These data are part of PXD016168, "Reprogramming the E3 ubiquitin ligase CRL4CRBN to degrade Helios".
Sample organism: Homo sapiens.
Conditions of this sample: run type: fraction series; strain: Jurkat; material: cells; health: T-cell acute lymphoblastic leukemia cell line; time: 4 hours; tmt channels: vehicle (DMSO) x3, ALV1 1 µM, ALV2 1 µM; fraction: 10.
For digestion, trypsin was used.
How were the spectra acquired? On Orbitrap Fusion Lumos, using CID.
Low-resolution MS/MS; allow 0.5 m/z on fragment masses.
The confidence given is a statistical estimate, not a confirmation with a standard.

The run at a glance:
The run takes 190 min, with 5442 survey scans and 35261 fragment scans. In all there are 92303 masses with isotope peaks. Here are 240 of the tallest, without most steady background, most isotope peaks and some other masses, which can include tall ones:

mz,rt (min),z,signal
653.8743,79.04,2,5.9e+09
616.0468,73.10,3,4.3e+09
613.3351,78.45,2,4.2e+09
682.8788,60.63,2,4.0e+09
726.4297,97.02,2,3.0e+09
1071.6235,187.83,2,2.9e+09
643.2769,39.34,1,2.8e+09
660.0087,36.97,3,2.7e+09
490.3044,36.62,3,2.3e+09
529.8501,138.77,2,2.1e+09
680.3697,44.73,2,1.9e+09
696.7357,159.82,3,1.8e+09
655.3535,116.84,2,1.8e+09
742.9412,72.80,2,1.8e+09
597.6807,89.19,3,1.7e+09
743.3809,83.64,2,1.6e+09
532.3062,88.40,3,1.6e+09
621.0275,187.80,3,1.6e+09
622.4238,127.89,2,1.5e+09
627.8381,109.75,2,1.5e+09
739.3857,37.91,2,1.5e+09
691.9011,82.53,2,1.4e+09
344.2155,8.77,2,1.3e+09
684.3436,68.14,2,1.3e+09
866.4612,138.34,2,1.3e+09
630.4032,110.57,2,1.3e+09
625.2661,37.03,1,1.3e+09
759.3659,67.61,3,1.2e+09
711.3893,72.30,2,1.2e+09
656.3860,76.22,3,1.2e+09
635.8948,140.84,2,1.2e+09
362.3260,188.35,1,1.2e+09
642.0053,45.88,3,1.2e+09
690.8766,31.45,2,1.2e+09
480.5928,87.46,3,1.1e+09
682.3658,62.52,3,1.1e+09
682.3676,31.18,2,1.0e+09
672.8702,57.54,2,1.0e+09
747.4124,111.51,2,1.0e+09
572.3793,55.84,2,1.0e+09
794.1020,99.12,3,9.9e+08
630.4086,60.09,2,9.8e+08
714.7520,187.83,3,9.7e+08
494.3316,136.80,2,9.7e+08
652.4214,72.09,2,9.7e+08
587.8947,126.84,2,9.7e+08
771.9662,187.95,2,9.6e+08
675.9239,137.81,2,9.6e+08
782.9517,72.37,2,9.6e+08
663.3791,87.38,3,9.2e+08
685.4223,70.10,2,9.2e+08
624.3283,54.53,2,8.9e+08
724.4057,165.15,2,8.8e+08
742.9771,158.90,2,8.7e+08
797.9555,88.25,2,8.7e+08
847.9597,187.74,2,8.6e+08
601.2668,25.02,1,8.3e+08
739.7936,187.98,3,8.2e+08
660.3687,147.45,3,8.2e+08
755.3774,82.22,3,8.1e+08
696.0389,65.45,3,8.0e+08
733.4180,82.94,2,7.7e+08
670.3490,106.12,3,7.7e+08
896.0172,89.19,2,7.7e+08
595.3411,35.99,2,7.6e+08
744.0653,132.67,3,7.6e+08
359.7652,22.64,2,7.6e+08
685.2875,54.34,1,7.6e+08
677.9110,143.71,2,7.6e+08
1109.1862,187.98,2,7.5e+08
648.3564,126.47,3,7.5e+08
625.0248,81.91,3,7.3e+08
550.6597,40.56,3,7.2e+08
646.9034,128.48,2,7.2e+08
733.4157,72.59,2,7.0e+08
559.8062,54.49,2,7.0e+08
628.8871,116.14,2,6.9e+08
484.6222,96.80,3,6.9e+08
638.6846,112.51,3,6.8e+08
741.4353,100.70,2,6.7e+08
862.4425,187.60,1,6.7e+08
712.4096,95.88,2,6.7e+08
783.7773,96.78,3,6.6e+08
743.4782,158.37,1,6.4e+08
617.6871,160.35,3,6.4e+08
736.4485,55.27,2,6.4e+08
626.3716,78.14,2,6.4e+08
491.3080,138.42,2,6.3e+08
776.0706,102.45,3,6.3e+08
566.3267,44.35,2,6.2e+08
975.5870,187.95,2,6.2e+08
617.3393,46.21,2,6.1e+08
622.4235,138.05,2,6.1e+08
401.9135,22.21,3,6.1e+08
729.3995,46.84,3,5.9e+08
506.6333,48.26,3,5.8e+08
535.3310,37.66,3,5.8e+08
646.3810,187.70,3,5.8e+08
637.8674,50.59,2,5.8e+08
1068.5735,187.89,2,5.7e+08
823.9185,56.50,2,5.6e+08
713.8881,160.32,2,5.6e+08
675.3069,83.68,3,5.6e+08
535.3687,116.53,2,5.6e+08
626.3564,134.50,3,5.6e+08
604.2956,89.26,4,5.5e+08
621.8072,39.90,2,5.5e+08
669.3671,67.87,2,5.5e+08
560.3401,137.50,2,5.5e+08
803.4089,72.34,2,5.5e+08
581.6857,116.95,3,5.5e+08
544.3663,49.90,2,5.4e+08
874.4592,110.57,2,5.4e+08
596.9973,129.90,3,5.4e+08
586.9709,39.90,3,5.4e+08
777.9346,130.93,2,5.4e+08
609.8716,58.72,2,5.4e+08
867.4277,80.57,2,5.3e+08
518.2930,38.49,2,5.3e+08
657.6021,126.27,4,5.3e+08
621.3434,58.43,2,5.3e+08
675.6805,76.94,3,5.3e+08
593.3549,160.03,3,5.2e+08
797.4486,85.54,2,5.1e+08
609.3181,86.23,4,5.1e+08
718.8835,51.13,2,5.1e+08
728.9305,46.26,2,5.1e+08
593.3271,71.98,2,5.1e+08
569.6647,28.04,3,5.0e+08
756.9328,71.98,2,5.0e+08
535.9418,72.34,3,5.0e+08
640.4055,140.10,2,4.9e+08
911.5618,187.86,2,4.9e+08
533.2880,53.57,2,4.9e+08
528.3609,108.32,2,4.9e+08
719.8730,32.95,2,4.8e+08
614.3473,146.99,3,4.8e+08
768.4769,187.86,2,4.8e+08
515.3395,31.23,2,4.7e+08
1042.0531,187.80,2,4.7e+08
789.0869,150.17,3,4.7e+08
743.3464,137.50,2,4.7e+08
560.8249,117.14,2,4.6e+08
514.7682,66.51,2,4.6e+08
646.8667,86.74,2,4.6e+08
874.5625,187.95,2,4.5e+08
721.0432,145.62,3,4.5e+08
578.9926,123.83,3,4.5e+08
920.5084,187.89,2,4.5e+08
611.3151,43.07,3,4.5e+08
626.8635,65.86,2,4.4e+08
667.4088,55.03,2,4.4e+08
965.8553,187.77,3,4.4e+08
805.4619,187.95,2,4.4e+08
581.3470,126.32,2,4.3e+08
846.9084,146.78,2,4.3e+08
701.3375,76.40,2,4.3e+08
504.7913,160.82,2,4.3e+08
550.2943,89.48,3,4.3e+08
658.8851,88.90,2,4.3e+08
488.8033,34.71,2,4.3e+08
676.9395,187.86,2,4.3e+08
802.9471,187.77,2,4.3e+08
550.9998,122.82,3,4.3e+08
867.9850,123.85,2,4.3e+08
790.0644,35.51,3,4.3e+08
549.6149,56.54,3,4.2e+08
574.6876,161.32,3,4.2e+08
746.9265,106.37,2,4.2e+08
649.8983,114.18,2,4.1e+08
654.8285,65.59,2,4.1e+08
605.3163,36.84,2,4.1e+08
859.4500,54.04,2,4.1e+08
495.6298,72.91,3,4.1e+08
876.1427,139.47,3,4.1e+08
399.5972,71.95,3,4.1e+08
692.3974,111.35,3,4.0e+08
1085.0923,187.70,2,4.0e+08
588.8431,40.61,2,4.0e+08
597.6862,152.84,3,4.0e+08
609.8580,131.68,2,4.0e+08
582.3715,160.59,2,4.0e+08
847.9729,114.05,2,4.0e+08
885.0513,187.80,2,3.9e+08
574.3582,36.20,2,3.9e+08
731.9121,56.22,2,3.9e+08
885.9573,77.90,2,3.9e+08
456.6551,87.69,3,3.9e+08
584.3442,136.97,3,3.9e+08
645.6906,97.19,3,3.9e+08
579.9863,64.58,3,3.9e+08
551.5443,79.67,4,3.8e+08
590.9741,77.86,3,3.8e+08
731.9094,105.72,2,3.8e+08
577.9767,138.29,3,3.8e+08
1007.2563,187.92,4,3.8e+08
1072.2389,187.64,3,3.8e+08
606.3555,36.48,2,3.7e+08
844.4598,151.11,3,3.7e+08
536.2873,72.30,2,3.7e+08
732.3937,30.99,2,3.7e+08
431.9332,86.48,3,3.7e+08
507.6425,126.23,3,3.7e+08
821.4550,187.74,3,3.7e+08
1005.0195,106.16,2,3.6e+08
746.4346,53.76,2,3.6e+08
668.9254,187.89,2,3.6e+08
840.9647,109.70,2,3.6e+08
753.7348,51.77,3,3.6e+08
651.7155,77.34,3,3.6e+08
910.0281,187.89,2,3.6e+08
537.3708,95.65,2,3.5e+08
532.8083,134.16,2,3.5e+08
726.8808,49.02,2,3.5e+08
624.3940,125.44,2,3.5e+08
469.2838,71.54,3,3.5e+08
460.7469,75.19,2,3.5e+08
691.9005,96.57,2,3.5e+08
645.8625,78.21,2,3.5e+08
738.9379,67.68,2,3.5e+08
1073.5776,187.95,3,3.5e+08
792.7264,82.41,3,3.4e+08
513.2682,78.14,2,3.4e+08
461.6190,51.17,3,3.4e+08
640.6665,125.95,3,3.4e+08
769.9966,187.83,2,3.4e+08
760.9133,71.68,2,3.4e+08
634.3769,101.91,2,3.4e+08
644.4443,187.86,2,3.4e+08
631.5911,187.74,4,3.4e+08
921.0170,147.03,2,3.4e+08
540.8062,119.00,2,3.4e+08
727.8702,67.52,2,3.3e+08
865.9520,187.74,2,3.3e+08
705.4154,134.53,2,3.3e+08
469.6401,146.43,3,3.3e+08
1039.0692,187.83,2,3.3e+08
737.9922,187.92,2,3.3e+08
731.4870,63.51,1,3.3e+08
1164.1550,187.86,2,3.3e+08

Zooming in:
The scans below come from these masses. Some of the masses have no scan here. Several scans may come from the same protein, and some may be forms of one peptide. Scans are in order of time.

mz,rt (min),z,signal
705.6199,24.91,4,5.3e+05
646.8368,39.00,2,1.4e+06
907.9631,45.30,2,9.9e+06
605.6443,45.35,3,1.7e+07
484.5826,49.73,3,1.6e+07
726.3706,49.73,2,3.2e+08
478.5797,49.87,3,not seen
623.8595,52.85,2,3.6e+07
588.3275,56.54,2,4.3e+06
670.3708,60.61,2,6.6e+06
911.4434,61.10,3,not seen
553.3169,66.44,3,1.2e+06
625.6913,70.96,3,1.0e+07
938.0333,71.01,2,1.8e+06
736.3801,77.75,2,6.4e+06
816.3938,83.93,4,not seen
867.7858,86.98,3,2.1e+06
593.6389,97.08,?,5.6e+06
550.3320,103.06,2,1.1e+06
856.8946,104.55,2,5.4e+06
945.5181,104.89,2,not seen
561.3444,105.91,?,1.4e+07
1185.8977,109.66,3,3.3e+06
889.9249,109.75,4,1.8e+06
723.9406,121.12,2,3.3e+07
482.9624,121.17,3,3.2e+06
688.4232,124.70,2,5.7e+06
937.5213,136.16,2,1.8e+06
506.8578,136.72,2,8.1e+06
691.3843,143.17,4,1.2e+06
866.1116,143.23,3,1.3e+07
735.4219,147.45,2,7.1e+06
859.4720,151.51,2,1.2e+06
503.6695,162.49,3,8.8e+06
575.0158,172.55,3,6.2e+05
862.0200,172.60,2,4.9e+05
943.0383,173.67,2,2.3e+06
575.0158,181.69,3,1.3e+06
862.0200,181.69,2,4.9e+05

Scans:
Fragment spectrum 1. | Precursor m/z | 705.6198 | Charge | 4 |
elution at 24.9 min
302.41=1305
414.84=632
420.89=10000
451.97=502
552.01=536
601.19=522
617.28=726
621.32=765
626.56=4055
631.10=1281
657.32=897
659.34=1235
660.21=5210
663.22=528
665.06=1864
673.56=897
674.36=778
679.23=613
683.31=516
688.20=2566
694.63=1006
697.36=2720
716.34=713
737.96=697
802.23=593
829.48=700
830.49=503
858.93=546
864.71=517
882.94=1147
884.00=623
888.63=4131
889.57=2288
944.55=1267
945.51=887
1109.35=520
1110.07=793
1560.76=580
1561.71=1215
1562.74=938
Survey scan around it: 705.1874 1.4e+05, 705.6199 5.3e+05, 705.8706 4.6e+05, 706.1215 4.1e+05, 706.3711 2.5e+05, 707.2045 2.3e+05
Fragment matches:
ion	m/z
y_3++ +R(me)GK(tmt)	302.41
y_6++ +PSD	451.97
y_8++ +DK(tmt)	688.20
y_11++ +NQV	858.93
b_4+	659.34
b_5+ +G	716.34
b_6+ +I	829.48
b_7+ +D	944.55
b_10++ +C(cam)NQ	673.56
b_12+ +VD	1560.76
b_16++	1109.35
b_10-H2O++	665.06
b_7+ M+1	945.51
Sequence: (tmt)-GEENGIDC(cam)NQVDK(tmt)PSDR(me)GK(tmt), high, 85%

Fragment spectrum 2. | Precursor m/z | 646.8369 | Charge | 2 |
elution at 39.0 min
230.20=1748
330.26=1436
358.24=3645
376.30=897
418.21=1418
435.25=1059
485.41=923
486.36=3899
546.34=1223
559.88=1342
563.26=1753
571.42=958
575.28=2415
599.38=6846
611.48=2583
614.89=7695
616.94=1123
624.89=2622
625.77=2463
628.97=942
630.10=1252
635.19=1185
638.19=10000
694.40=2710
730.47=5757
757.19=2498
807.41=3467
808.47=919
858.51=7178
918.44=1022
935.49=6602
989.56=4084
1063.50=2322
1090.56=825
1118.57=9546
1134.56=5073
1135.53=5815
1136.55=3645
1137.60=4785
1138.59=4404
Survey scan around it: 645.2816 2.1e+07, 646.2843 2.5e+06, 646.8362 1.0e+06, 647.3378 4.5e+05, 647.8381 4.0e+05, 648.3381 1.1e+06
Fragment matches:
ion	m/z
y_3+ +MER	435.25
y_4+ +Q	563.26
y_5+ +M	694.40
y_6+ +L	807.41
y_7+ +Q	935.49
b_1+ +(tmt)-Q	358.24
b_2+ +Q	486.36
b_3+ +L	599.38
b_4+ +M	730.47
b_5+ +Q	858.51
b_6+ +M	989.56
b_7+ +E	1118.57
y_3-NH3+	418.21
y_4-NH3+	546.34
y_7-NH3+	918.44
a_1+	330.26
a_3+	571.42
a_7+	1090.56
prec-H2O++	638.19
y_6+ M+1	808.47
Sequence: (tmt)-QQLMQMER, very high, 99%

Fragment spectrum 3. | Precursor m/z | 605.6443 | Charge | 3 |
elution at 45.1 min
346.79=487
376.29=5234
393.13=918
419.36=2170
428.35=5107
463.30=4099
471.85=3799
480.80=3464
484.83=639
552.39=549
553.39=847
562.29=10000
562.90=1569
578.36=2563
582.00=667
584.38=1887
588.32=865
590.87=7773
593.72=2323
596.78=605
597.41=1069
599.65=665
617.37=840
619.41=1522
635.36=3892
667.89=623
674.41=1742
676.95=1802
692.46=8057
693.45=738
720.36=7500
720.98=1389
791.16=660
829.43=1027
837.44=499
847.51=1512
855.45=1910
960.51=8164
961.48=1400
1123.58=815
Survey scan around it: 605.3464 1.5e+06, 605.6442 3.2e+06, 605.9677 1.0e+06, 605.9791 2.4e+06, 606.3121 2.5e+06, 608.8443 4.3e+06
Fragment matches:
ion	m/z
y_1+ +K(tmt)	376.29
y_2+ +S	463.30
y_3+ +D	578.36
y_4+ +G	635.36
y_5+ +G	692.46
y_5++	346.79
y_6+ +Y	855.45
y_6++	428.35
y_7++ +L	484.83
b_6+	847.51
b_7+ +L	960.51
b_7++	480.80
b_8+ +Y	1123.58
b_8++	562.29
b_9++ +G	590.87
b_10++ +G	619.41
b_11++ +D	676.95
b_12++ +S	720.36
y_5-H2O+	674.41
y_6-H2O+	837.44
y_6-H2O++	419.36
b_6-H2O+	829.43
b_7-H2O++	471.85
b_8-H2O++	553.39
b_9-H2O++	582.00
b_11-H2O++	667.89
y_4-H2O+ or a_4+	617.37
prec-H2O+++	599.65
y_5+ M+1	693.45
b_7+ M+1	961.48
Sequence: (tmt)-VDSNDSLYGGDSK(tmt), very high, 99%

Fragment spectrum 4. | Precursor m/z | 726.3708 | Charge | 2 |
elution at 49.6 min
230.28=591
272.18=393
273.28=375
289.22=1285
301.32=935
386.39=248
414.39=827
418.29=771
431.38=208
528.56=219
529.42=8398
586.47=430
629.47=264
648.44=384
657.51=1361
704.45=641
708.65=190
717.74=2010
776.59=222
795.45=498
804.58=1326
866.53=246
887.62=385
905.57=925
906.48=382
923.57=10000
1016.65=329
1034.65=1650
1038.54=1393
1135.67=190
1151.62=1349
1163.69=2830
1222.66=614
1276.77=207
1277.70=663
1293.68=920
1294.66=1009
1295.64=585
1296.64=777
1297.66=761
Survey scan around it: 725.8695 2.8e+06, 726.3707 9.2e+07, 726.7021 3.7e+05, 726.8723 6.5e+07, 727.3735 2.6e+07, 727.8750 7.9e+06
Fragment matches:
ion	m/z
y_2+ +NR	289.22
y_3+ +E	418.29
y_5+ +TE	648.44
y_6+ +F	795.45
y_7+ +A	866.53
y_8+ +G	923.57
y_9+ +D	1038.54
y_10+ +L	1151.62
b_1+ +(tmt)-A	301.32
b_2+ +L	414.39
b_3+ +D	529.42
b_4+ +G	586.47
b_5+ +A	657.51
b_6+ +F	804.58
b_7+ +T	905.57
b_8+ +E	1034.65
b_9+ +E	1163.69
b_10+ +N	1277.70
y_2-NH3+	272.18
b_7-H2O+	887.62
b_8-H2O+	1016.65
a_2+	386.39
a_5+	629.47
a_6+	776.59
a_9+	1135.67
prec-H2O++	717.74
Sequence: (tmt)-ALDGAFTEENR, very high, 99%

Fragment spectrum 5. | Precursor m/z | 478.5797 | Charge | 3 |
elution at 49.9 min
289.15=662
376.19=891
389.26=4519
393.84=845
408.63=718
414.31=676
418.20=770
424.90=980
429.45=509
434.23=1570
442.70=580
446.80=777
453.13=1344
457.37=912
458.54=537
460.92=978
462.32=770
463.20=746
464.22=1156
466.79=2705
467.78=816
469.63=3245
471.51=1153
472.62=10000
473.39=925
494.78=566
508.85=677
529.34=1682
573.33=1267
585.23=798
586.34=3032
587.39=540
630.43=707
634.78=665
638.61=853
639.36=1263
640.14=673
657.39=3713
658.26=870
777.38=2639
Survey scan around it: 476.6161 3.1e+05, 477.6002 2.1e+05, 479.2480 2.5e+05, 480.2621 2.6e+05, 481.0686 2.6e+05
Against scan 4, this peptide measures about 18.01 Da lighter. Recurring here: scan 4's b_2+, b_3+, b_4+, b_5+, y_2+ and y_3+. Shifted by that mass: scan 4's y_6+ to 777.38.
Fragment matches:
ion	m/z
y_2+ +NR	289.15
y_3+ +E	418.20
y_6+ +FT(-h2o)E	777.38
y_6++	389.26
y_7++ +A	424.90
y_8++ +G	453.13
b_2+ +(tmt)-AL	414.31
b_3+ +D	529.34
b_4+ +G	586.34
b_5+ +A	657.39
b_8++ +FT(-h2o)E	508.85
b_9++ +E	573.33
b_5-H2O+	639.36
b_6-H2O++	393.84
prec-H2O+++	472.62
b_4+ M+1	587.39
b_5+ M+1	658.26
Sequence: (tmt)-ALDGAFT(-h2o)EENR, low, 60%; or (tmt)-ALDGAFTE(-h2o)ENR, very low, 25%

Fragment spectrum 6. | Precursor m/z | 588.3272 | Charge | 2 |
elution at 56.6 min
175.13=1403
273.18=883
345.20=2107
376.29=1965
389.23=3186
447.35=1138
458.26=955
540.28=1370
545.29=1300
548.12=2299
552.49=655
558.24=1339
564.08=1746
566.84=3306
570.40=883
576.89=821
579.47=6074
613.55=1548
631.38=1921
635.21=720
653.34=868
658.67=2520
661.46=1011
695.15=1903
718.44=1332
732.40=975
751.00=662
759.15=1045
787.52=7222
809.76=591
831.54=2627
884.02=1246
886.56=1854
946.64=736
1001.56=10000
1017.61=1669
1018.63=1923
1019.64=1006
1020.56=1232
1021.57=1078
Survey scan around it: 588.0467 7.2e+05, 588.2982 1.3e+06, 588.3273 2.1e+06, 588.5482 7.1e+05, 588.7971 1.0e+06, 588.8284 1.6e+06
Fragment matches:
ion	m/z
y_1+ +R	175.13
y_3+ +VD	389.23
y_5+ +LE	631.38
y_6+ +S	718.44
y_7+ +L	831.54
b_1+ +(tmt)-D	345.20
b_2+ +L	458.26
b_3+ +S	545.29
b_5+ +LE	787.52
b_6+ +V	886.56
b_7+ +D	1001.56
y_2-NH3+	273.18
prec-H2O++	579.47
Sequence: (tmt)-DLSLEVDR, very high, 99%

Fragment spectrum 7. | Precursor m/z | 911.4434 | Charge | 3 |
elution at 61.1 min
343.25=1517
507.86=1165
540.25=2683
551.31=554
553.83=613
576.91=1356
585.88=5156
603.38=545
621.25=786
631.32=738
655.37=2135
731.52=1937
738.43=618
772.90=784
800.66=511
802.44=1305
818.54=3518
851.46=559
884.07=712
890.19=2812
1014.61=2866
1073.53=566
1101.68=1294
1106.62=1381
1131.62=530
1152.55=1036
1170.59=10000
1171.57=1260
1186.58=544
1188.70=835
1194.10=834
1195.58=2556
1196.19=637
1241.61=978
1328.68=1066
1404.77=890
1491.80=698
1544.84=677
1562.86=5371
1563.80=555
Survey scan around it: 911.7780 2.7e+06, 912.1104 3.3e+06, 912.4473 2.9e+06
Fragment matches:
ion	m/z
y_6+	540.25
y_7+ +N(deam)	655.37
y_8+ +M(ox)	802.44
y_11+ +GTI	1073.53
y_12+ +P	1170.59
y_12++	585.88
y_13+ +A	1241.61
y_13++	621.25
y_14+ +S	1328.68
y_24++	1195.58
b_1+ +(tmt)-I	343.25
b_3+ +PY	603.38
b_4+ +Q	731.52
b_5+ +S	818.54
b_7+ +PV	1014.61
b_7++	507.86
b_8+ +S	1101.68
b_9+ +S	1188.70
b_11+ +SE	1404.77
b_12+ +S	1491.80
b_13+ +A	1562.86
b_21++	1194.10
y_12-H2O+	1152.55
y_12-H2O++	576.91
y_24-H2O++	1186.58
b_5-H2O+	800.66
y_12+ M+1	1171.57
b_13+ M+1	1563.80
Sequence: (tmt)-IPYQSPVSSSESAPGTIM(ox)N(deam)GHGGGR, very high, 98%

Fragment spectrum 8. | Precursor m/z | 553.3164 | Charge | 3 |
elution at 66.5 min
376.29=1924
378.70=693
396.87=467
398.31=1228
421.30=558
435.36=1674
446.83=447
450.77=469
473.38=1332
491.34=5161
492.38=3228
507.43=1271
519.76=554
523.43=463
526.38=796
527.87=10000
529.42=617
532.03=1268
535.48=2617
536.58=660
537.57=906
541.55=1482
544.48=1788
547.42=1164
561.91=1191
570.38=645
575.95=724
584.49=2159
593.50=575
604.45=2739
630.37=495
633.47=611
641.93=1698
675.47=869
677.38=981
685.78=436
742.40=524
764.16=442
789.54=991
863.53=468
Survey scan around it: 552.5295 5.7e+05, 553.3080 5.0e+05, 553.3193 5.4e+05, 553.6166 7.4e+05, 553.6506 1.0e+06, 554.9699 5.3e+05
Fragment matches:
ion	m/z
y_1+ +K(tmt)	376.29
y_2+ +D	491.34
y_3+ +L	604.45
y_4+ +A	675.47
y_5+ +N	789.54
b_4++	378.70
b_5++ +L	435.36
b_7++ +NA	527.87
b_8++ +L	584.49
b_9++ +D	641.93
y_2-H2O+	473.38
y_7-H2O++	507.43
prec-H2O+++	547.42
Sequence: (tmt)-HLM(ox)ELNALDK(tmt), very high, 99%

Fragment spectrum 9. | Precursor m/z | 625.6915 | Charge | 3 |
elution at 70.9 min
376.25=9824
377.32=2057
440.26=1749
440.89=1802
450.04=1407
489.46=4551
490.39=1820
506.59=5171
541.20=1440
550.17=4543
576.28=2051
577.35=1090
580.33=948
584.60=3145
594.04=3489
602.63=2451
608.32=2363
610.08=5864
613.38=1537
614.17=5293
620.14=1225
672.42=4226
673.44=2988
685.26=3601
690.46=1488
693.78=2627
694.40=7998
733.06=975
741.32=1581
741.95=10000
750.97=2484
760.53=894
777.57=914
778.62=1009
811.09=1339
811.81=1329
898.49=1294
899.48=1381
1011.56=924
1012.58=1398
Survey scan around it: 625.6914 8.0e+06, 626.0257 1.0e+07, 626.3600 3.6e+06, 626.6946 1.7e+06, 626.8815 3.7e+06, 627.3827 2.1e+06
Fragment matches:
ion	m/z
y_1+ +K(tmt)	376.25
y_3+ +SI	576.28
y_4+ +N	690.46
y_5+ +S	777.57
y_9++	602.63
b_5+	672.42
b_7+ +PE	898.49
b_7++	450.04
b_8+ +I	1011.56
b_8++	506.59
b_9++ +S	550.17
b_7-H2O++	440.89
b_10-H2O++	584.60
y_2+ or y_7++	489.46
y_1+ M+1	377.32
Sequence: (tmt)-GSVQAPEISSNSIK(tmt), very high, 99%

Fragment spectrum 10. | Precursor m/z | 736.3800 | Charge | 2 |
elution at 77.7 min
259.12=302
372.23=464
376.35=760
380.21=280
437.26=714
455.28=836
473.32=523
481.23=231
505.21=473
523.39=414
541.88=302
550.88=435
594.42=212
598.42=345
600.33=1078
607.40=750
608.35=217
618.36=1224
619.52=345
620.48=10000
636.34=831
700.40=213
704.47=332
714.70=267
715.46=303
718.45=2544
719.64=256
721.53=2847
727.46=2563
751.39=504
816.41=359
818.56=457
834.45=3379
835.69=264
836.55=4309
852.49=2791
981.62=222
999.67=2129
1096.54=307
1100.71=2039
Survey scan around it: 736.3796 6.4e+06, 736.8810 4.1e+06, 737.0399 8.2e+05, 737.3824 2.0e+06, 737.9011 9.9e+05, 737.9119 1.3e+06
Fragment matches:
ion	m/z
y_1+ +K(tmt)	376.35
y_2+ +F	523.39
y_3+ +P	620.48
y_4+ +T	721.53
y_5+ +D	836.55
y_6+ +Y	999.67
y_7+ +T	1100.71
y_7++	550.88
y_8++ +I	607.40
b_2+ +EE	259.12
b_3+ +I	372.23
b_4+ +T	473.32
b_5+ +Y	636.34
b_6+ +D	751.39
b_7+ +T	852.49
b_9+ +PF	1096.54
y_4-NH3+	704.47
y_5-H2O+	818.56
y_6-H2O+	981.62
y_7-H2O++	541.88
y_8-H2O++	598.42
b_4-H2O+	455.28
b_5-H2O+	618.36
b_7-H2O+	834.45
prec-H2O++	727.46
b_5-H2O+ M+1	619.52
Sequence: EEITYDTPFK(tmt), very high, 99%

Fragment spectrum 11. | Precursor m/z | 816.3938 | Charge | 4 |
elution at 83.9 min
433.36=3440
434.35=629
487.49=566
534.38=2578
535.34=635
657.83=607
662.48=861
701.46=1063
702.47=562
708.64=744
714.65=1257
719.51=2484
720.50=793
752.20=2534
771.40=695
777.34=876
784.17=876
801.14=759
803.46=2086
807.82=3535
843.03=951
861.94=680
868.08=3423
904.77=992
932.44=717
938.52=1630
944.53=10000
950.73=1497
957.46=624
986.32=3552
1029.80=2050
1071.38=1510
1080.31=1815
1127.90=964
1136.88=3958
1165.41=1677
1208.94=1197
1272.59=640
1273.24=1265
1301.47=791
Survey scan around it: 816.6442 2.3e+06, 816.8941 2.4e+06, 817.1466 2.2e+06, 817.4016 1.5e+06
Fragment matches:
ion	m/z
y_2+ +GK(tmt)	433.36
y_3+ +T	534.38
y_4+ +Q	662.48
y_5+ +G	719.51
b_10++	714.65
b_14++	950.73
b_15++ +A	986.32
b_16++ +S	1029.80
b_17++ +T	1080.31
b_18++ +L	1136.88
b_19++ +G	1165.41
b_20++ +S	1208.94
b_21++ +Q	1272.59
b_22++ +G	1301.47
y_5-H2O+	701.46
b_17-H2O++ or b_17-NH3++	1071.38
y_2+ M+1	434.35
y_3+ M+1	535.34
y_5+ M+1	720.50
Sequence: (tmt)-QGTFC(cam)VDC(cam)ETYHTAASTLGSQGQTGK(tmt), high, 90%

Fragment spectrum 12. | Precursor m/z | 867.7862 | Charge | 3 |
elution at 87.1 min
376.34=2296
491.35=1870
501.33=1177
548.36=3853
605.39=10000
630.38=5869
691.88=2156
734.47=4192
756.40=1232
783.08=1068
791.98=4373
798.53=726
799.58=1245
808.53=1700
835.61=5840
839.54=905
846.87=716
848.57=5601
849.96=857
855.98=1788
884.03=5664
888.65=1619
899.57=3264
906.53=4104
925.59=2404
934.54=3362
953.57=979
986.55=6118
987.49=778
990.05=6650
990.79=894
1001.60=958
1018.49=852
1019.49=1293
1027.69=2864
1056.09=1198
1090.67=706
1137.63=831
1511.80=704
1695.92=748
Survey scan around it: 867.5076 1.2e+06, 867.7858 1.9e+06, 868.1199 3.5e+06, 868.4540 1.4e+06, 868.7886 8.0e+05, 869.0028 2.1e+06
Fragment matches:
ion	m/z
y_1+ +K(tmt)	376.34
y_2+ +D	491.35
y_3+ +G	548.36
y_4+ +G	605.39
y_5+ +E	734.47
y_6+ +T	835.61
y_7+ +A	906.53
y_8+ +L	1019.49
y_9+ +A	1090.67
y_15++	808.53
b_3+ +(tmt)-SLA	501.33
b_4+ +E	630.38
b_6+ +PA	798.53
b_7+ +T	899.57
b_13++	691.88
b_14+ +E	1511.80
b_14++	756.40
b_15++ +A	791.98
b_16+ +L	1695.92
b_16++	848.57
b_17++ +A	884.03
b_18++ +T	934.54
b_20++ +EG	1027.69
b_21++ +G	1056.09
y_8-H2O+	1001.60
y_15-H2O++	799.58
b_15-H2O++	783.08
b_16-H2O++	839.54
b_18-H2O++	925.59
b_19-H2O++	990.05
b_20-H2O++	1018.49
b_8+ or y_19++	986.55
Sequence: (tmt)-SLAEPATSPGGNAEALATEGGDK(tmt), very high, 99%

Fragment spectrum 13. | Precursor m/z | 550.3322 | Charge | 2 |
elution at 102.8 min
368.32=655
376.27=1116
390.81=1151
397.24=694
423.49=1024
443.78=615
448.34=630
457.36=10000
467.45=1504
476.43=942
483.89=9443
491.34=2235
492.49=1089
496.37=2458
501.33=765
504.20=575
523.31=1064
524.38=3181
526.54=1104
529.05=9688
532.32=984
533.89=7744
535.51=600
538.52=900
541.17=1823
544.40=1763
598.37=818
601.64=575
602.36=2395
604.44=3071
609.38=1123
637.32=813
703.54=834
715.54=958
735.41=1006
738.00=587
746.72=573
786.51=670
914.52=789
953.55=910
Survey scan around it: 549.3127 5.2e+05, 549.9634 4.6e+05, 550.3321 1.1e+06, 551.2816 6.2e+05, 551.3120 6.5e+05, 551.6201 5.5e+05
Fragment matches: no assignments
Sequence: not identified

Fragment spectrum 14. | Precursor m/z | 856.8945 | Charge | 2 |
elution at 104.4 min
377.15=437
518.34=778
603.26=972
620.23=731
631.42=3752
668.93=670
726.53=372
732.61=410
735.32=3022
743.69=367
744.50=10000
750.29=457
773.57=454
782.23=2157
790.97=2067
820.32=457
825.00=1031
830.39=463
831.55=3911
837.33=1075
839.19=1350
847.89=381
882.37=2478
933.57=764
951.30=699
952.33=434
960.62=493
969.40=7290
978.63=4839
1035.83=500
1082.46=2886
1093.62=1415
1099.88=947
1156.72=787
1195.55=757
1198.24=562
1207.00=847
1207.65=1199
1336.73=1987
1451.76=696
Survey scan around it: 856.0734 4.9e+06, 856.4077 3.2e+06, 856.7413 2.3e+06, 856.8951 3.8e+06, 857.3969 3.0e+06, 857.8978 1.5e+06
Fragment matches:
ion	m/z
y_3+ +DEN	377.15
y_5+ +NE	620.23
y_6+ +D	735.32
y_7+ +F	882.37
y_8+ +S	969.40
y_9+ +L	1082.46
y_10+ +L	1195.55
b_3+ +(tmt)-NSS	518.34
b_4+ +L	631.42
b_5+ +L	744.50
b_6+ +S	831.55
b_7+ +F	978.63
b_8+ +D	1093.62
b_9+ +N	1207.65
b_10+ +E	1336.73
b_11+ +D	1451.76
y_5-NH3+	603.26
y_8-H2O+	951.30
b_5-H2O+	726.53
b_7-H2O+	960.62
prec-H2O++	847.89
Sequence: (tmt)-NSSLLSFDNEDEN, very high, 99%

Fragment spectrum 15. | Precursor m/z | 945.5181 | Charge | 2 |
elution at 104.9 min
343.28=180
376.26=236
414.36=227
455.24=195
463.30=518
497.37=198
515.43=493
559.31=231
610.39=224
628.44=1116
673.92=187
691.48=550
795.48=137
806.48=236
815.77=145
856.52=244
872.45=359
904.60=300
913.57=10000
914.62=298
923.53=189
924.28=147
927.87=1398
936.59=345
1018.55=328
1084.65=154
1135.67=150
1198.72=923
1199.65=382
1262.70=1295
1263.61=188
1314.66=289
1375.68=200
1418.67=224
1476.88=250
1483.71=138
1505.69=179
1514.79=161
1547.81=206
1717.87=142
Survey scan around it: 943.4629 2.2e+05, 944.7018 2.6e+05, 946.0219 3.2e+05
Fragment matches:
ion	m/z
y_1+ +K(tmt)	376.26
y_4+ +SVE	691.48
y_5+ +D	806.48
y_7+ +PD	1018.55
y_9+ +PM(ox)	1262.70
y_11+ +TL	1476.88
y_12+ +A	1547.81
b_1+ +(tmt)-L	343.28
b_2+ +A	414.36
b_3+ +T	515.43
b_4+ +L	628.44
b_6+ +PM(ox)	872.45
b_8+ +PD	1084.65
b_9+ +D	1199.65
b_12+ +SVE	1514.79
y_6-NH3+	904.60
b_3-H2O+	497.37
b_4-H2O+	610.39
prec-H2O++	936.59
y_9+ M+1	1263.61
Sequence: (tmt)-LATLPM(ox)PDDSVEK(tmt), very high, 99%

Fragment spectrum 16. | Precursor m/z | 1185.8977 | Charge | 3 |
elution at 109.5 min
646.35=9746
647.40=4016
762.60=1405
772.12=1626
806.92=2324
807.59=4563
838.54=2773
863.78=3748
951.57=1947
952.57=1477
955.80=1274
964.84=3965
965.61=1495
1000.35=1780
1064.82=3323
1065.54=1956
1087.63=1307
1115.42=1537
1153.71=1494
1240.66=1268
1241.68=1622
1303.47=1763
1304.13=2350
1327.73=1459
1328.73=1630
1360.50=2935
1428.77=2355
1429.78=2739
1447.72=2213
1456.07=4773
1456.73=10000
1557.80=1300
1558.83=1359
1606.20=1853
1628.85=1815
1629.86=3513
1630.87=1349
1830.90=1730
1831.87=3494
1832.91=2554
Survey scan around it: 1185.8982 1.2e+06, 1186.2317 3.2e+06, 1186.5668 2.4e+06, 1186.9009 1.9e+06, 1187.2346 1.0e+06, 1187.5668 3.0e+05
Fragment matches:
ion	m/z
y_8+	838.54
y_9+ +I	951.57
y_11+ +SD	1153.71
y_12+ +S	1240.66
y_13+ +S	1327.73
y_14+ +T	1428.77
y_15+ +E	1557.80
y_16+ +A	1628.85
y_18+ +SD	1830.90
y_28++	1456.07
b_4+	646.35
b_8+	1087.63
b_13++	806.92
b_14++ +I	863.78
b_16++ +SD	964.84
b_17++ +A	1000.35
b_18++ +E	1064.82
b_19++ +T	1115.42
b_23++	1303.47
b_16-H2O++	955.80
b_4+ M+1	647.40
y_9+ M+1	952.57
y_15+ M+1	1558.83
Sequence: (tmt)-SLTDPSQESHTEAISDAETSSSDISFSGIATR, high, 90%

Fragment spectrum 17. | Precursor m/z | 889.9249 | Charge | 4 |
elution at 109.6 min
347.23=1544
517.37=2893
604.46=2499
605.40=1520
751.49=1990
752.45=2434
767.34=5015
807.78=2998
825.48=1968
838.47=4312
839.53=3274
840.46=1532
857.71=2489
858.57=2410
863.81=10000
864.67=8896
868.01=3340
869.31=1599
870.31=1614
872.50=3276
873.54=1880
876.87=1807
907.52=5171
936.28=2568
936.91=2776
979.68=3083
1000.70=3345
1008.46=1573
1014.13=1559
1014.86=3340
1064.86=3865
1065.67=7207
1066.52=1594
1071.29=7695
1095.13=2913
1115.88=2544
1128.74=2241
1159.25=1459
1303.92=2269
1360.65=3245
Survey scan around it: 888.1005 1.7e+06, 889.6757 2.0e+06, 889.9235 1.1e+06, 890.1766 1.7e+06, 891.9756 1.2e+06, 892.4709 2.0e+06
Fragment matches:
ion	m/z
y_3+ +ATR	347.23
y_5+ +GI	517.37
y_6+ +S	604.46
y_7+ +F	751.49
y_8+ +S	838.47
y_17++	872.50
y_20++ +AIS	1008.46
b_13++	807.78
b_15++ +IS	907.52
b_17++ +DA	1000.70
b_18++ +E	1064.86
b_19++ +T	1115.88
b_20++ +S	1159.25
b_23++ +SSD	1303.92
Sequence: (tmt)-SLTDPSQ(deam)ESHTEAISDAETSSSDISFSGIATR, low, 50%; or (tmt)-SLTDPSQESHTEAISDAETSSSDISFSGIATR isolated at M+1, very low, 25%

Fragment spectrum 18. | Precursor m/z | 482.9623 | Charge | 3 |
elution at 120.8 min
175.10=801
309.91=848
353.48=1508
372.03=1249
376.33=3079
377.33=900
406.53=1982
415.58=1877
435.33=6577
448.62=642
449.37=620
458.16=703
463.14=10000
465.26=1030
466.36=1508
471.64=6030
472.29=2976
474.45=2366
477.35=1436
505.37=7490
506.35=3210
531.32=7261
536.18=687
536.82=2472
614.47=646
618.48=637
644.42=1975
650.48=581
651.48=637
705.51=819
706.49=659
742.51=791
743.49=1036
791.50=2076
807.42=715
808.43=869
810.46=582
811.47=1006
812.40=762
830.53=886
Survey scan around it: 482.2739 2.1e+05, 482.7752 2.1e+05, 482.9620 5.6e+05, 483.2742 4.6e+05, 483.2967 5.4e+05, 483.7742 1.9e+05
Fragment matches:
ion	m/z
y_1+ +K(tmt)	376.33
y_2+ +E	505.37
y_3+ +L	618.48
y_3++	309.91
y_4+ +S	705.51
y_4++	353.48
b_3+ +(tmt)-VWV	614.47
b_4+ +Q	742.51
b_4++	372.03
b_5++ +S	415.58
b_6++ +L	471.64
b_7++ +E	536.18
b_5-H2O+	811.47
b_5-H2O++	406.53
b_6-H2O++	463.14
prec-H2O+++	477.35
y_1+ M+1	377.33
y_2+ M+1	506.35
Sequence: (tmt)-VWVQSLEK(tmt), very high, 99%

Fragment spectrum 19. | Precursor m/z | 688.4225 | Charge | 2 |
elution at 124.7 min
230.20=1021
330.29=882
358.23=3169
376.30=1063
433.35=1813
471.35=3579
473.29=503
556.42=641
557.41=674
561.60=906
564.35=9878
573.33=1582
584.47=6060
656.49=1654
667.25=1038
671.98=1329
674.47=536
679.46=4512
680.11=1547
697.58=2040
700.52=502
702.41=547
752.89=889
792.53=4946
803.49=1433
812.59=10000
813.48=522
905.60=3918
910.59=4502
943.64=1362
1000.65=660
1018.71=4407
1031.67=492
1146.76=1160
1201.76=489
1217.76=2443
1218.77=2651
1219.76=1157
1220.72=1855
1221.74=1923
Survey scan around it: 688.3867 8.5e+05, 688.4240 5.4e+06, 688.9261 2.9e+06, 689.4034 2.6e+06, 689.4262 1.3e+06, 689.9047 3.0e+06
Fragment matches:
ion	m/z
y_1+ +K(tmt)	376.30
y_2+ +G	433.35
y_3+ +M	564.35
y_5+ +ID	792.53
y_6+ +L	905.60
y_7+ +L	1018.71
b_1+ +(tmt)-Q	358.23
b_2+ +L	471.35
b_3+ +L	584.47
b_4+ +I	697.58
b_5+ +D	812.59
b_6+ +M	943.64
a_1+	330.29
a_3+	556.42
b_5+ M+1	813.48
Sequence: (tmt)-QLLIDMGK(tmt), very high, 99%

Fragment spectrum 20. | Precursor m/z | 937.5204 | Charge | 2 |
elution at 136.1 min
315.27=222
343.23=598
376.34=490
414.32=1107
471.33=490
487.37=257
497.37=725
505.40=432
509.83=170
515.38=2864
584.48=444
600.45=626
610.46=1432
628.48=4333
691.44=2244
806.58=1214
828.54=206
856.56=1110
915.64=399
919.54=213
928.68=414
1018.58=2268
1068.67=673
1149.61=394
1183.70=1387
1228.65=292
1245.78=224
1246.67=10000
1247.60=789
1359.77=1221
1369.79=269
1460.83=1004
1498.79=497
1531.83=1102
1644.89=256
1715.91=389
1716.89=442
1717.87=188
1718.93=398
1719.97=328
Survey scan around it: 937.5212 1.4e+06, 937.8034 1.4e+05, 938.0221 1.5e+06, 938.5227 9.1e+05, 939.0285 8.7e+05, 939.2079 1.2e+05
Compared with scan 15, this peptide measures about 16.00 Da lighter. Recurring here: scan 15's b_1+, b_2+, b_3+, b_4+, y_1+, y_4+, y_5+ and y_7+. Moved by the same mass: scan 15's b_6+ to 856.56, b_8+ to 1068.67, b_9+ to 1183.70, b_12+ to 1498.79, y_9+ to 1246.67.
Fragment matches:
ion	m/z
y_1+ +K(tmt)	376.34
y_2+ +E	505.40
y_4+ +SV	691.44
y_5+ +D	806.58
y_7+ +PD	1018.58
y_8+ +M	1149.61
y_9+ +P	1246.67
y_10+ +L	1359.77
y_11+ +T	1460.83
y_12+ +A	1531.83
b_1+ +(tmt)-L	343.23
b_2+ +A	414.32
b_3+ +T	515.38
b_4+ +L	628.48
b_6+ +PM	856.56
b_8+ +PD	1068.67
b_9+ +D	1183.70
b_11+ +SV	1369.79
b_12+ +E	1498.79
y_9-H2O+	1228.65
b_3-H2O+	497.37
b_4-H2O+	610.46
a_1+	315.27
a_4+	600.45
a_6+	828.54
prec-H2O++	928.68
y_9+ M+1	1247.60
Sequence: (tmt)-LATLPMPDDSVEK(tmt), very high, 99%

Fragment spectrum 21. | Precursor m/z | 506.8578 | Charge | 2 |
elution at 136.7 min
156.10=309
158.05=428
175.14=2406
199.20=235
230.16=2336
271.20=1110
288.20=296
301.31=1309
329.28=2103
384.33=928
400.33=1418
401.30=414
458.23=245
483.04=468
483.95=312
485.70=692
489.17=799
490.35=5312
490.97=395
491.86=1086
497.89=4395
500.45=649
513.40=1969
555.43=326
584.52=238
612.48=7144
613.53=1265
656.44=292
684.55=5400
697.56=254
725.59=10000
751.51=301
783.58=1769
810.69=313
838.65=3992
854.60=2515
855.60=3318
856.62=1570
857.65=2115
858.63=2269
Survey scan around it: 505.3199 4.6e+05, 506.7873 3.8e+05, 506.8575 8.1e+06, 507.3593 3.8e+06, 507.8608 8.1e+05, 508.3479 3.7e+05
Fragment matches:
ion	m/z
y_1+ +R	175.14
y_2+ +L	288.20
y_3+ +L	401.30
y_4+ +V	500.45
y_5+ +L	613.53
y_6+ +A	684.55
b_1+ +(tmt)-V	329.28
b_2+ +A	400.33
b_3+ +L	513.40
b_4+ +V	612.48
b_5+ +L	725.59
b_6+ +L	838.65
y_1-NH3+	158.05
y_2-NH3+	271.20
y_3-NH3+	384.33
a_1+	301.31
a_4+	584.52
a_5+	697.56
a_6+	810.69
prec-H2O++	497.89
Sequence: (tmt)-VALVLLR, very high, 99%

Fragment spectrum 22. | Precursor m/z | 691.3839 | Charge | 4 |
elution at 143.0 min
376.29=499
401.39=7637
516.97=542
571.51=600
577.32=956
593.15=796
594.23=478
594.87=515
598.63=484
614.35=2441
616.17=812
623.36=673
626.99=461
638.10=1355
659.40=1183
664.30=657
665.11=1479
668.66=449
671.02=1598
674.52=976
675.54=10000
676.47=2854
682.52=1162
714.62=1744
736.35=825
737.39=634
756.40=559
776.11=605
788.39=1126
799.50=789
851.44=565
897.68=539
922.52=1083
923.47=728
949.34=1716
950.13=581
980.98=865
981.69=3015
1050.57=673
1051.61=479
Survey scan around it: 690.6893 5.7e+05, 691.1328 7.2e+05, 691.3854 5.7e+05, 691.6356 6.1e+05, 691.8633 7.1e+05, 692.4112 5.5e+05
Fragment matches: no assignments
Sequence: unidentified

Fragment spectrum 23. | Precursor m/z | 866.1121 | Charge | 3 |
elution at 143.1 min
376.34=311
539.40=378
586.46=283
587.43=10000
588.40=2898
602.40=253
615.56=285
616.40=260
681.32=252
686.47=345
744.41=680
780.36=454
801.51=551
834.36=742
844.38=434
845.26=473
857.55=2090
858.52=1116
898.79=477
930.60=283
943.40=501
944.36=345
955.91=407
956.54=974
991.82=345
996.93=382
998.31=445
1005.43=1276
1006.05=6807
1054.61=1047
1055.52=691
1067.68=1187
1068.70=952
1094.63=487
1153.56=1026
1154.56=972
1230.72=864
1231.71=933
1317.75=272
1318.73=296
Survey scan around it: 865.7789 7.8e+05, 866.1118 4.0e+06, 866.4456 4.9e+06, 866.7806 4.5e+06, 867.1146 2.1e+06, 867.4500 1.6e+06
Fragment matches:
ion	m/z
y_1+ +K(tmt)	376.34
y_3+ +PN	587.43
y_4+ +V	686.47
y_5+ +D	801.51
y_6+ +E	930.60
y_7++ +F	539.40
y_15++	991.82
b_4+	744.41
b_5+ +L	857.55
b_7+ +PI	1067.68
b_8+ +Y	1230.72
b_9+ +S	1317.75
b_14++	955.91
b_15++ +V	1005.43
y_3+ M+1	588.40
b_5+ M+1	858.52
b_7+ M+1	1068.70
Sequence: (tmt)-QQEELPIYSSDFEDVPNK(tmt), very high, 99%

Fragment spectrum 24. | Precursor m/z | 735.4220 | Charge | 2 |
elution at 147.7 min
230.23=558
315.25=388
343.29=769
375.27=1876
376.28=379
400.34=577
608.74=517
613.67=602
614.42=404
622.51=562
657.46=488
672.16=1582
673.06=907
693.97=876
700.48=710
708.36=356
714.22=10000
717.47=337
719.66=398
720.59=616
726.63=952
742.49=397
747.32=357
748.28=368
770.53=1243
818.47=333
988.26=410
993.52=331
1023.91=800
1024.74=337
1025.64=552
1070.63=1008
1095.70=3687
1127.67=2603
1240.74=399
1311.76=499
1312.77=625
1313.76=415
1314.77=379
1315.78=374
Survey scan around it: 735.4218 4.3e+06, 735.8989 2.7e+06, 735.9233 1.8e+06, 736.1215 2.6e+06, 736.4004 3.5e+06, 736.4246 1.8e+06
Fragment matches:
ion	m/z
y_3+ +LSR	375.27
y_6+ +PLD	700.48
y_9+ +PC(cam)L	1070.63
y_10+ +G	1127.67
b_1+ +(tmt)-L	343.29
b_2+ +G	400.34
b_4+ +PC(cam)	657.46
b_5+ +L	770.53
b_8+ +PLD	1095.70
a_1+	315.25
a_5+	742.49
prec-H2O++	726.63
y_3+ M+1	376.28
Sequence: (tmt)-LGPC(cam)LPLDLSR, very high, 99%

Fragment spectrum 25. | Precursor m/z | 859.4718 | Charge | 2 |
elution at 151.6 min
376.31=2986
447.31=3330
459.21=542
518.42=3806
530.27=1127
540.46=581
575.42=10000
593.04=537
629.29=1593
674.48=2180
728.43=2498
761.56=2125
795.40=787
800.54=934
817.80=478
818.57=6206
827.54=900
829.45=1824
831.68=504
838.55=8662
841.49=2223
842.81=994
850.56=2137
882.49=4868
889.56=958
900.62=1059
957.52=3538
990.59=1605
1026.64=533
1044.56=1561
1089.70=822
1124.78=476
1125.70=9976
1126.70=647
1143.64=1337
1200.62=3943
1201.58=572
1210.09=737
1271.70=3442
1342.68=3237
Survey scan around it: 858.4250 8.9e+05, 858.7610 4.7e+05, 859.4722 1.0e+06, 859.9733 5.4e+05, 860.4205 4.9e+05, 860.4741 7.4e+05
Fragment matches:
ion	m/z
y_1+ +K(tmt)	376.31
y_2+ +A	447.31
y_3+ +A	518.42
y_4+ +G	575.42
y_5+ +V	674.48
y_6+ +S	761.56
y_7+ +G	818.57
y_8+ +A	889.56
y_9+ +T	990.59
y_10+ +V	1089.70
b_4+	459.21
b_5+ +A	530.27
b_6+ +V	629.29
b_7+ +V	728.43
b_8+ +T	829.45
b_9+ +A	900.62
b_10+ +G	957.52
b_11+ +S	1044.56
b_12+ +V	1143.64
b_13+ +G	1200.62
b_14+ +A	1271.70
b_15+ +A	1342.68
y_7-H2O+	800.54
b_9-H2O+	882.49
b_11-H2O+	1026.64
b_12-H2O+	1125.70
prec-H2O++	850.56
b_12-H2O+ M+1	1126.70
b_13+ M+1	1201.58
Sequence: (ac)-MEGVAVVTAGSVGAAK(tmt), very high, 99%

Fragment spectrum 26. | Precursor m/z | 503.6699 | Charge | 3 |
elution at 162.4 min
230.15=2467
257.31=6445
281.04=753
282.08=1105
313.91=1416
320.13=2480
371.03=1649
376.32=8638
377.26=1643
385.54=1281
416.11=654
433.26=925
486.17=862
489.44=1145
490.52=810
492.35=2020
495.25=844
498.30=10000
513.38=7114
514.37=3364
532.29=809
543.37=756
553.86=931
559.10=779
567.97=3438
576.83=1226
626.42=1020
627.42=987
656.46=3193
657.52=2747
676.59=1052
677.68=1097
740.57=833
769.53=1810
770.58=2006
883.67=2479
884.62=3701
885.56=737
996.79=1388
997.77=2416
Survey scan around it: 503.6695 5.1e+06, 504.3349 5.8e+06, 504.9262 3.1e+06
Fragment matches:
ion	m/z
y_1+ +K(tmt)	376.32
y_2+ +H	513.38
y_2++	257.31
y_3+ +L	626.42
y_3++	313.91
y_4+ +N	740.57
y_4++	371.03
b_3+ +(tmt)-LIS	543.37
b_4+ +L	656.46
b_5+ +L	769.53
b_5++	385.54
b_6+ +N	883.67
b_7+ +L	996.79
b_8-NH3++	559.10
y_1+ M+1	377.26
Sequence: (tmt)-LISLLNLHK(tmt), high, 90%

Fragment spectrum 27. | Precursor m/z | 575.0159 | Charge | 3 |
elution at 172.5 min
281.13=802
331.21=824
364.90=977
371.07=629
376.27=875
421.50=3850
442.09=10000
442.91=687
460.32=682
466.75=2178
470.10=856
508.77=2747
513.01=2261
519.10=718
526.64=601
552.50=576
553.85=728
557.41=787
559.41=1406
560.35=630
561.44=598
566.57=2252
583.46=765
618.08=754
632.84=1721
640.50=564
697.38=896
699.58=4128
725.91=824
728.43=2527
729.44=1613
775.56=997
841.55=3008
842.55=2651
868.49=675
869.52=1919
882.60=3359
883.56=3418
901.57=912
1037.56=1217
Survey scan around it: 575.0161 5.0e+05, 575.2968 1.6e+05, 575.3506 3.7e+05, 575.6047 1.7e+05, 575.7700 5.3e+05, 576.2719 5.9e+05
Fragment matches:
ion	m/z
y_3+ +GVR	331.21
y_4+ +Q(deam)	460.32
y_5+ +V	559.41
y_8+ +PLL	882.60
y_8++	442.09
b_5+	728.43
b_5++	364.90
b_6+ +I	841.55
b_6++	421.50
b_7++ +P	470.10
b_8++ +L	526.64
b_10++ +LV	632.84
b_11++ +Q(deam)	697.38
b_12++ +G	725.91
y_11-H2O++	618.08
y_5+ M+1	560.35
Sequence: (tmt)-AVAEQIPLLVQ(deam)GVR, high, 90%

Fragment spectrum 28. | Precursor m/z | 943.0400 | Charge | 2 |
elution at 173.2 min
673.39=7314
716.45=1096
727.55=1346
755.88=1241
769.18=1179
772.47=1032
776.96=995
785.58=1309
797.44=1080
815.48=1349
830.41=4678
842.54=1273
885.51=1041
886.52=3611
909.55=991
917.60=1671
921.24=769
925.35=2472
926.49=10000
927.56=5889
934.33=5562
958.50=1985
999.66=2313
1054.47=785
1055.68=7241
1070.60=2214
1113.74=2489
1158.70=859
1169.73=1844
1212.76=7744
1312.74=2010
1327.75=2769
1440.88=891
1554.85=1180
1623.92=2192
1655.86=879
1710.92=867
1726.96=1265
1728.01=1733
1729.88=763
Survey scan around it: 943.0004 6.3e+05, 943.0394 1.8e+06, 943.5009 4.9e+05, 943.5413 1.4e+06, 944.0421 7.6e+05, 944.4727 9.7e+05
Fragment matches:
ion	m/z
y_6+	716.45
y_7+ +V	815.48
y_9+ +LA	999.66
y_10+ +N	1113.74
y_11+ +V	1212.76
y_12+ +D	1327.75
y_13+ +L	1440.88
y_14+ +N	1554.85
b_4+	673.39
b_5+ +V	772.47
b_8+ +NLA	1070.60
b_9+ +V	1169.73
b_13+	1623.92
b_14+ +S	1710.92
y_7-H2O+	797.44
y_14-H2O++	769.18
y_8+ or b_6+	886.52
prec-H2O++	934.33
Sequence: (tmt)-TNLDVNLAVNNLLSR, very high, 99%

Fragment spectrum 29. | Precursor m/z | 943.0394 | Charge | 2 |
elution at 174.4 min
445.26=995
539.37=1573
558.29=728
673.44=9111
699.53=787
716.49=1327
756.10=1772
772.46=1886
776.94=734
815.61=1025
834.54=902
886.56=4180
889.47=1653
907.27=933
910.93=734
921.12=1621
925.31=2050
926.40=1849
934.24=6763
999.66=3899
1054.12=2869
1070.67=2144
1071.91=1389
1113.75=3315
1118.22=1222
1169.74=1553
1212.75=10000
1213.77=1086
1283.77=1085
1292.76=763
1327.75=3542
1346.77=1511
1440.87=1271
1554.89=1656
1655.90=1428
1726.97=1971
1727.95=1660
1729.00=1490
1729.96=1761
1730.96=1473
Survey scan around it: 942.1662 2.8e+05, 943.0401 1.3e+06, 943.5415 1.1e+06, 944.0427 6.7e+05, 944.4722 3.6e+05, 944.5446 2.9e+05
Same precursor as scan 28. Recurring here: that scan's y_6+, y_7+, y_9+, y_10+, y_11+, y_12+, y_13+ and y_14+.
Fragment matches:
ion	m/z
y_6+	716.49
y_7+ +V	815.61
y_9+ +LA	999.66
y_10+ +N	1113.75
y_11+ +V	1212.75
y_12+ +D	1327.75
y_13+ +L	1440.87
y_14+ +N	1554.89
b_2+ +(tmt)-TN	445.26
b_3+ +L	558.29
b_4+ +D	673.44
b_5+ +V	772.46
b_8+ +NLA	1070.67
b_9+ +V	1169.74
b_10+ +N	1283.77
y_6-NH3+	699.53
y_8+ or b_6+	886.56
prec-H2O++	934.24
y_11+ M+1	1213.77
Sequence: (tmt)-TNLDVNLAVNNLLSR, very high, 99%

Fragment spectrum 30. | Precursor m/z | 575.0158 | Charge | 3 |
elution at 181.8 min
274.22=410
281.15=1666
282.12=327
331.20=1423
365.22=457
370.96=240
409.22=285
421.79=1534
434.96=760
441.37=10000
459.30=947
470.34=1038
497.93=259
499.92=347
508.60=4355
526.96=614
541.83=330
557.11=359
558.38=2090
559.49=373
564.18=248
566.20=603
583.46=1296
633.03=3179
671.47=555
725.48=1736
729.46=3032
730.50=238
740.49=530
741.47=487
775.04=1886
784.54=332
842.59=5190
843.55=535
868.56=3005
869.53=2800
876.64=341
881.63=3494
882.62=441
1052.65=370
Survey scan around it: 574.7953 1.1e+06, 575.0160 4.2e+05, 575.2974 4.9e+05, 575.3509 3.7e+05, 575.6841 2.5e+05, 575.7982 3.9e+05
Same precursor as scan 27, but 9 min later. A modification may sit on another residue here, which would move the fragments between the two sites. The peaks in common include scan 27's b_6++, b_7++, b_8++, b_10++, b_12++ and y_3+.
Fragment matches:
ion	m/z
y_2+ +VR	274.22
y_3+ +G	331.20
y_4+ +Q	459.30
y_5+ +V	558.38
y_6+ +L	671.47
y_7+ +L	784.54
y_8+ +P	881.63
y_8++	441.37
y_9++ +I	497.93
b_5+	729.46
b_6+ +I	842.59
b_6++	421.79
b_7++ +P	470.34
b_8+ +L	1052.65
b_8++	526.96
b_9++ +L	583.46
b_10++ +V	633.03
b_12++ +QG	725.48
b_13++ +V	775.04
y_5+ M+1	559.49
b_5+ M+1	730.50
b_6+ M+1	843.55
y_8+ M+1	882.62
Sequence: (tmt)-AVAEQ(deam)IPLLVQGVR, high, 95%

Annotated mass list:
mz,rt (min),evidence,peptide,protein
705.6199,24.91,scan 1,(tmt)-GEENGIDC(cam)NQVDK(tmt)PSDR(me)GK(tmt),UBAP2
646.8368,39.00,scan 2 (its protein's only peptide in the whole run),(tmt)-QQLMQMER,BICD2 (or a close relative) (rests on one peptide)
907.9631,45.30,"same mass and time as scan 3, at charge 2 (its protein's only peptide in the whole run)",(tmt)-VDSNDSLYGGDSK(tmt),VPS35L (rests on one peptide)
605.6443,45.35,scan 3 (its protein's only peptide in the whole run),(tmt)-VDSNDSLYGGDSK(tmt),VPS35L (rests on one peptide)
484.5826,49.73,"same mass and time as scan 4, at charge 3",(tmt)-ALDGAFTEENR,TLN1
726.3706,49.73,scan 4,(tmt)-ALDGAFTEENR,TLN1
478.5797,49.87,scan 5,(tmt)-ALDGAFT(-h2o)EENR (site uncertain),TLN1
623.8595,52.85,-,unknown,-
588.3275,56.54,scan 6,(tmt)-DLSLEVDR,UBR5
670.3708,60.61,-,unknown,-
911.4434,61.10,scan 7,(tmt)-IPYQSPVSSSESAPGTIM(ox)N(deam)GHGGGR,UBAP2
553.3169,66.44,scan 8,(tmt)-HLM(ox)ELNALDK(tmt),DHX36
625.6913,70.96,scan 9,(tmt)-GSVQAPEISSNSIK(tmt),SETD2
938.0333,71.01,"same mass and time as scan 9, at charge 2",(tmt)-GSVQAPEISSNSIK(tmt),SETD2
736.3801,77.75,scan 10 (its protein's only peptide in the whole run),EEITYDTPFK(tmt),LGALS8 (rests on one peptide)
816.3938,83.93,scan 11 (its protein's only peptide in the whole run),(tmt)-QGTFC(cam)VDC(cam)ETYHTAASTLGSQGQTGK(tmt),MED20 (rests on one peptide)
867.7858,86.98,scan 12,(tmt)-SLAEPATSPGGNAEALATEGGDK(tmt),ZBTB17
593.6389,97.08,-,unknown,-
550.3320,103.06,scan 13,unknown,-
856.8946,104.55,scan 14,(tmt)-NSSLLSFDNEDEN,KIAA1143
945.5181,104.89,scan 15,(tmt)-LATLPM(ox)PDDSVEK(tmt),PHF20L1
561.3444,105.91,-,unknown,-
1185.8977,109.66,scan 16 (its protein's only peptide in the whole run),(tmt)-SLTDPSQESHTEAISDAETSSSDISFSGIATR,DNTTIP2 (rests on one peptide)
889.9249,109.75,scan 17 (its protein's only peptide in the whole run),(tmt)-SLTDPSQ(deam)ESHTEAISDAETSSSDISFSGIATR (only a guess),"DNTTIP2, if the peptide is right (rests on one peptide)"
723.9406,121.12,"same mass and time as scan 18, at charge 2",(tmt)-VWVQSLEK(tmt),ATF2
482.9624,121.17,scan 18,(tmt)-VWVQSLEK(tmt),ATF2
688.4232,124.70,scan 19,(tmt)-QLLIDMGK(tmt),PHF20L1
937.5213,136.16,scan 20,(tmt)-LATLPMPDDSVEK(tmt),PHF20L1
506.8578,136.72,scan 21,(tmt)-VALVLLR,TBC1D10B
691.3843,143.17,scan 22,unknown,-
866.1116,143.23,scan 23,(tmt)-QQEELPIYSSDFEDVPNK(tmt),SETD2
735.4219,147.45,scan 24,(tmt)-LGPC(cam)LPLDLSR,PHF20L1
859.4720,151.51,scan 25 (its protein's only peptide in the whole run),(ac)-MEGVAVVTAGSVGAAK(tmt),PCGF6 (rests on one peptide)
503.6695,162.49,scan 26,(tmt)-LISLLNLHK(tmt),ZBTB17
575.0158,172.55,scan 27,(tmt)-AVAEQIPLLVQ(deam)GVR,TLN1
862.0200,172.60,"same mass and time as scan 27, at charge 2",(tmt)-AVAEQIPLLVQ(deam)GVR,TLN1
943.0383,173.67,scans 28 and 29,(tmt)-TNLDVNLAVNNLLSR,UBR5
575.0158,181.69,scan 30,(tmt)-AVAEQ(deam)IPLLVQGVR,TLN1
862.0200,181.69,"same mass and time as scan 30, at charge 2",(tmt)-AVAEQ(deam)IPLLVQGVR,TLN1

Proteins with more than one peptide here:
- Scans 1 and 7: 2 peptides of Ubiquitin-associated protein 2 (UBAP2, Q5T6F2). These scans cover residues 150-168 and 626-650 of its 1119 residues.
- Scans 4, 5, 27 and 30: 2 peptides of Talin-1 (TLN1, Q9Y490). These scans cover residues 958-971 and 1545-1555 of its 2541 residues.
- Scans 6, 28 and 29: 2 peptides of E3 ubiquitin-protein ligase UBR5 (UBR5, O95071). These scans cover residues 212-226 and 2239-2246 of its 2799 residues.
- Scans 9 and 23: 2 peptides of Histone-lysine N-methyltransferase SETD2 (SETD2, Q9BYW2). These scans cover residues 1198-1215 and 1365-1378 of its 2564 residues.
- Scans 12 and 26: 2 peptides of Zinc finger and BTB domain-containing protein 17 (ZBTB17, Q13105). These scans cover residues 113-135 and 373-381 of its 803 residues.
- Scans 15, 19, 20 and 24: 3 peptides of PHD finger protein 20-like protein 1 (PHF20L1, A8MW92). These scans cover residues 418-430, 469-479 and 1000-1007 of its 1017 residues.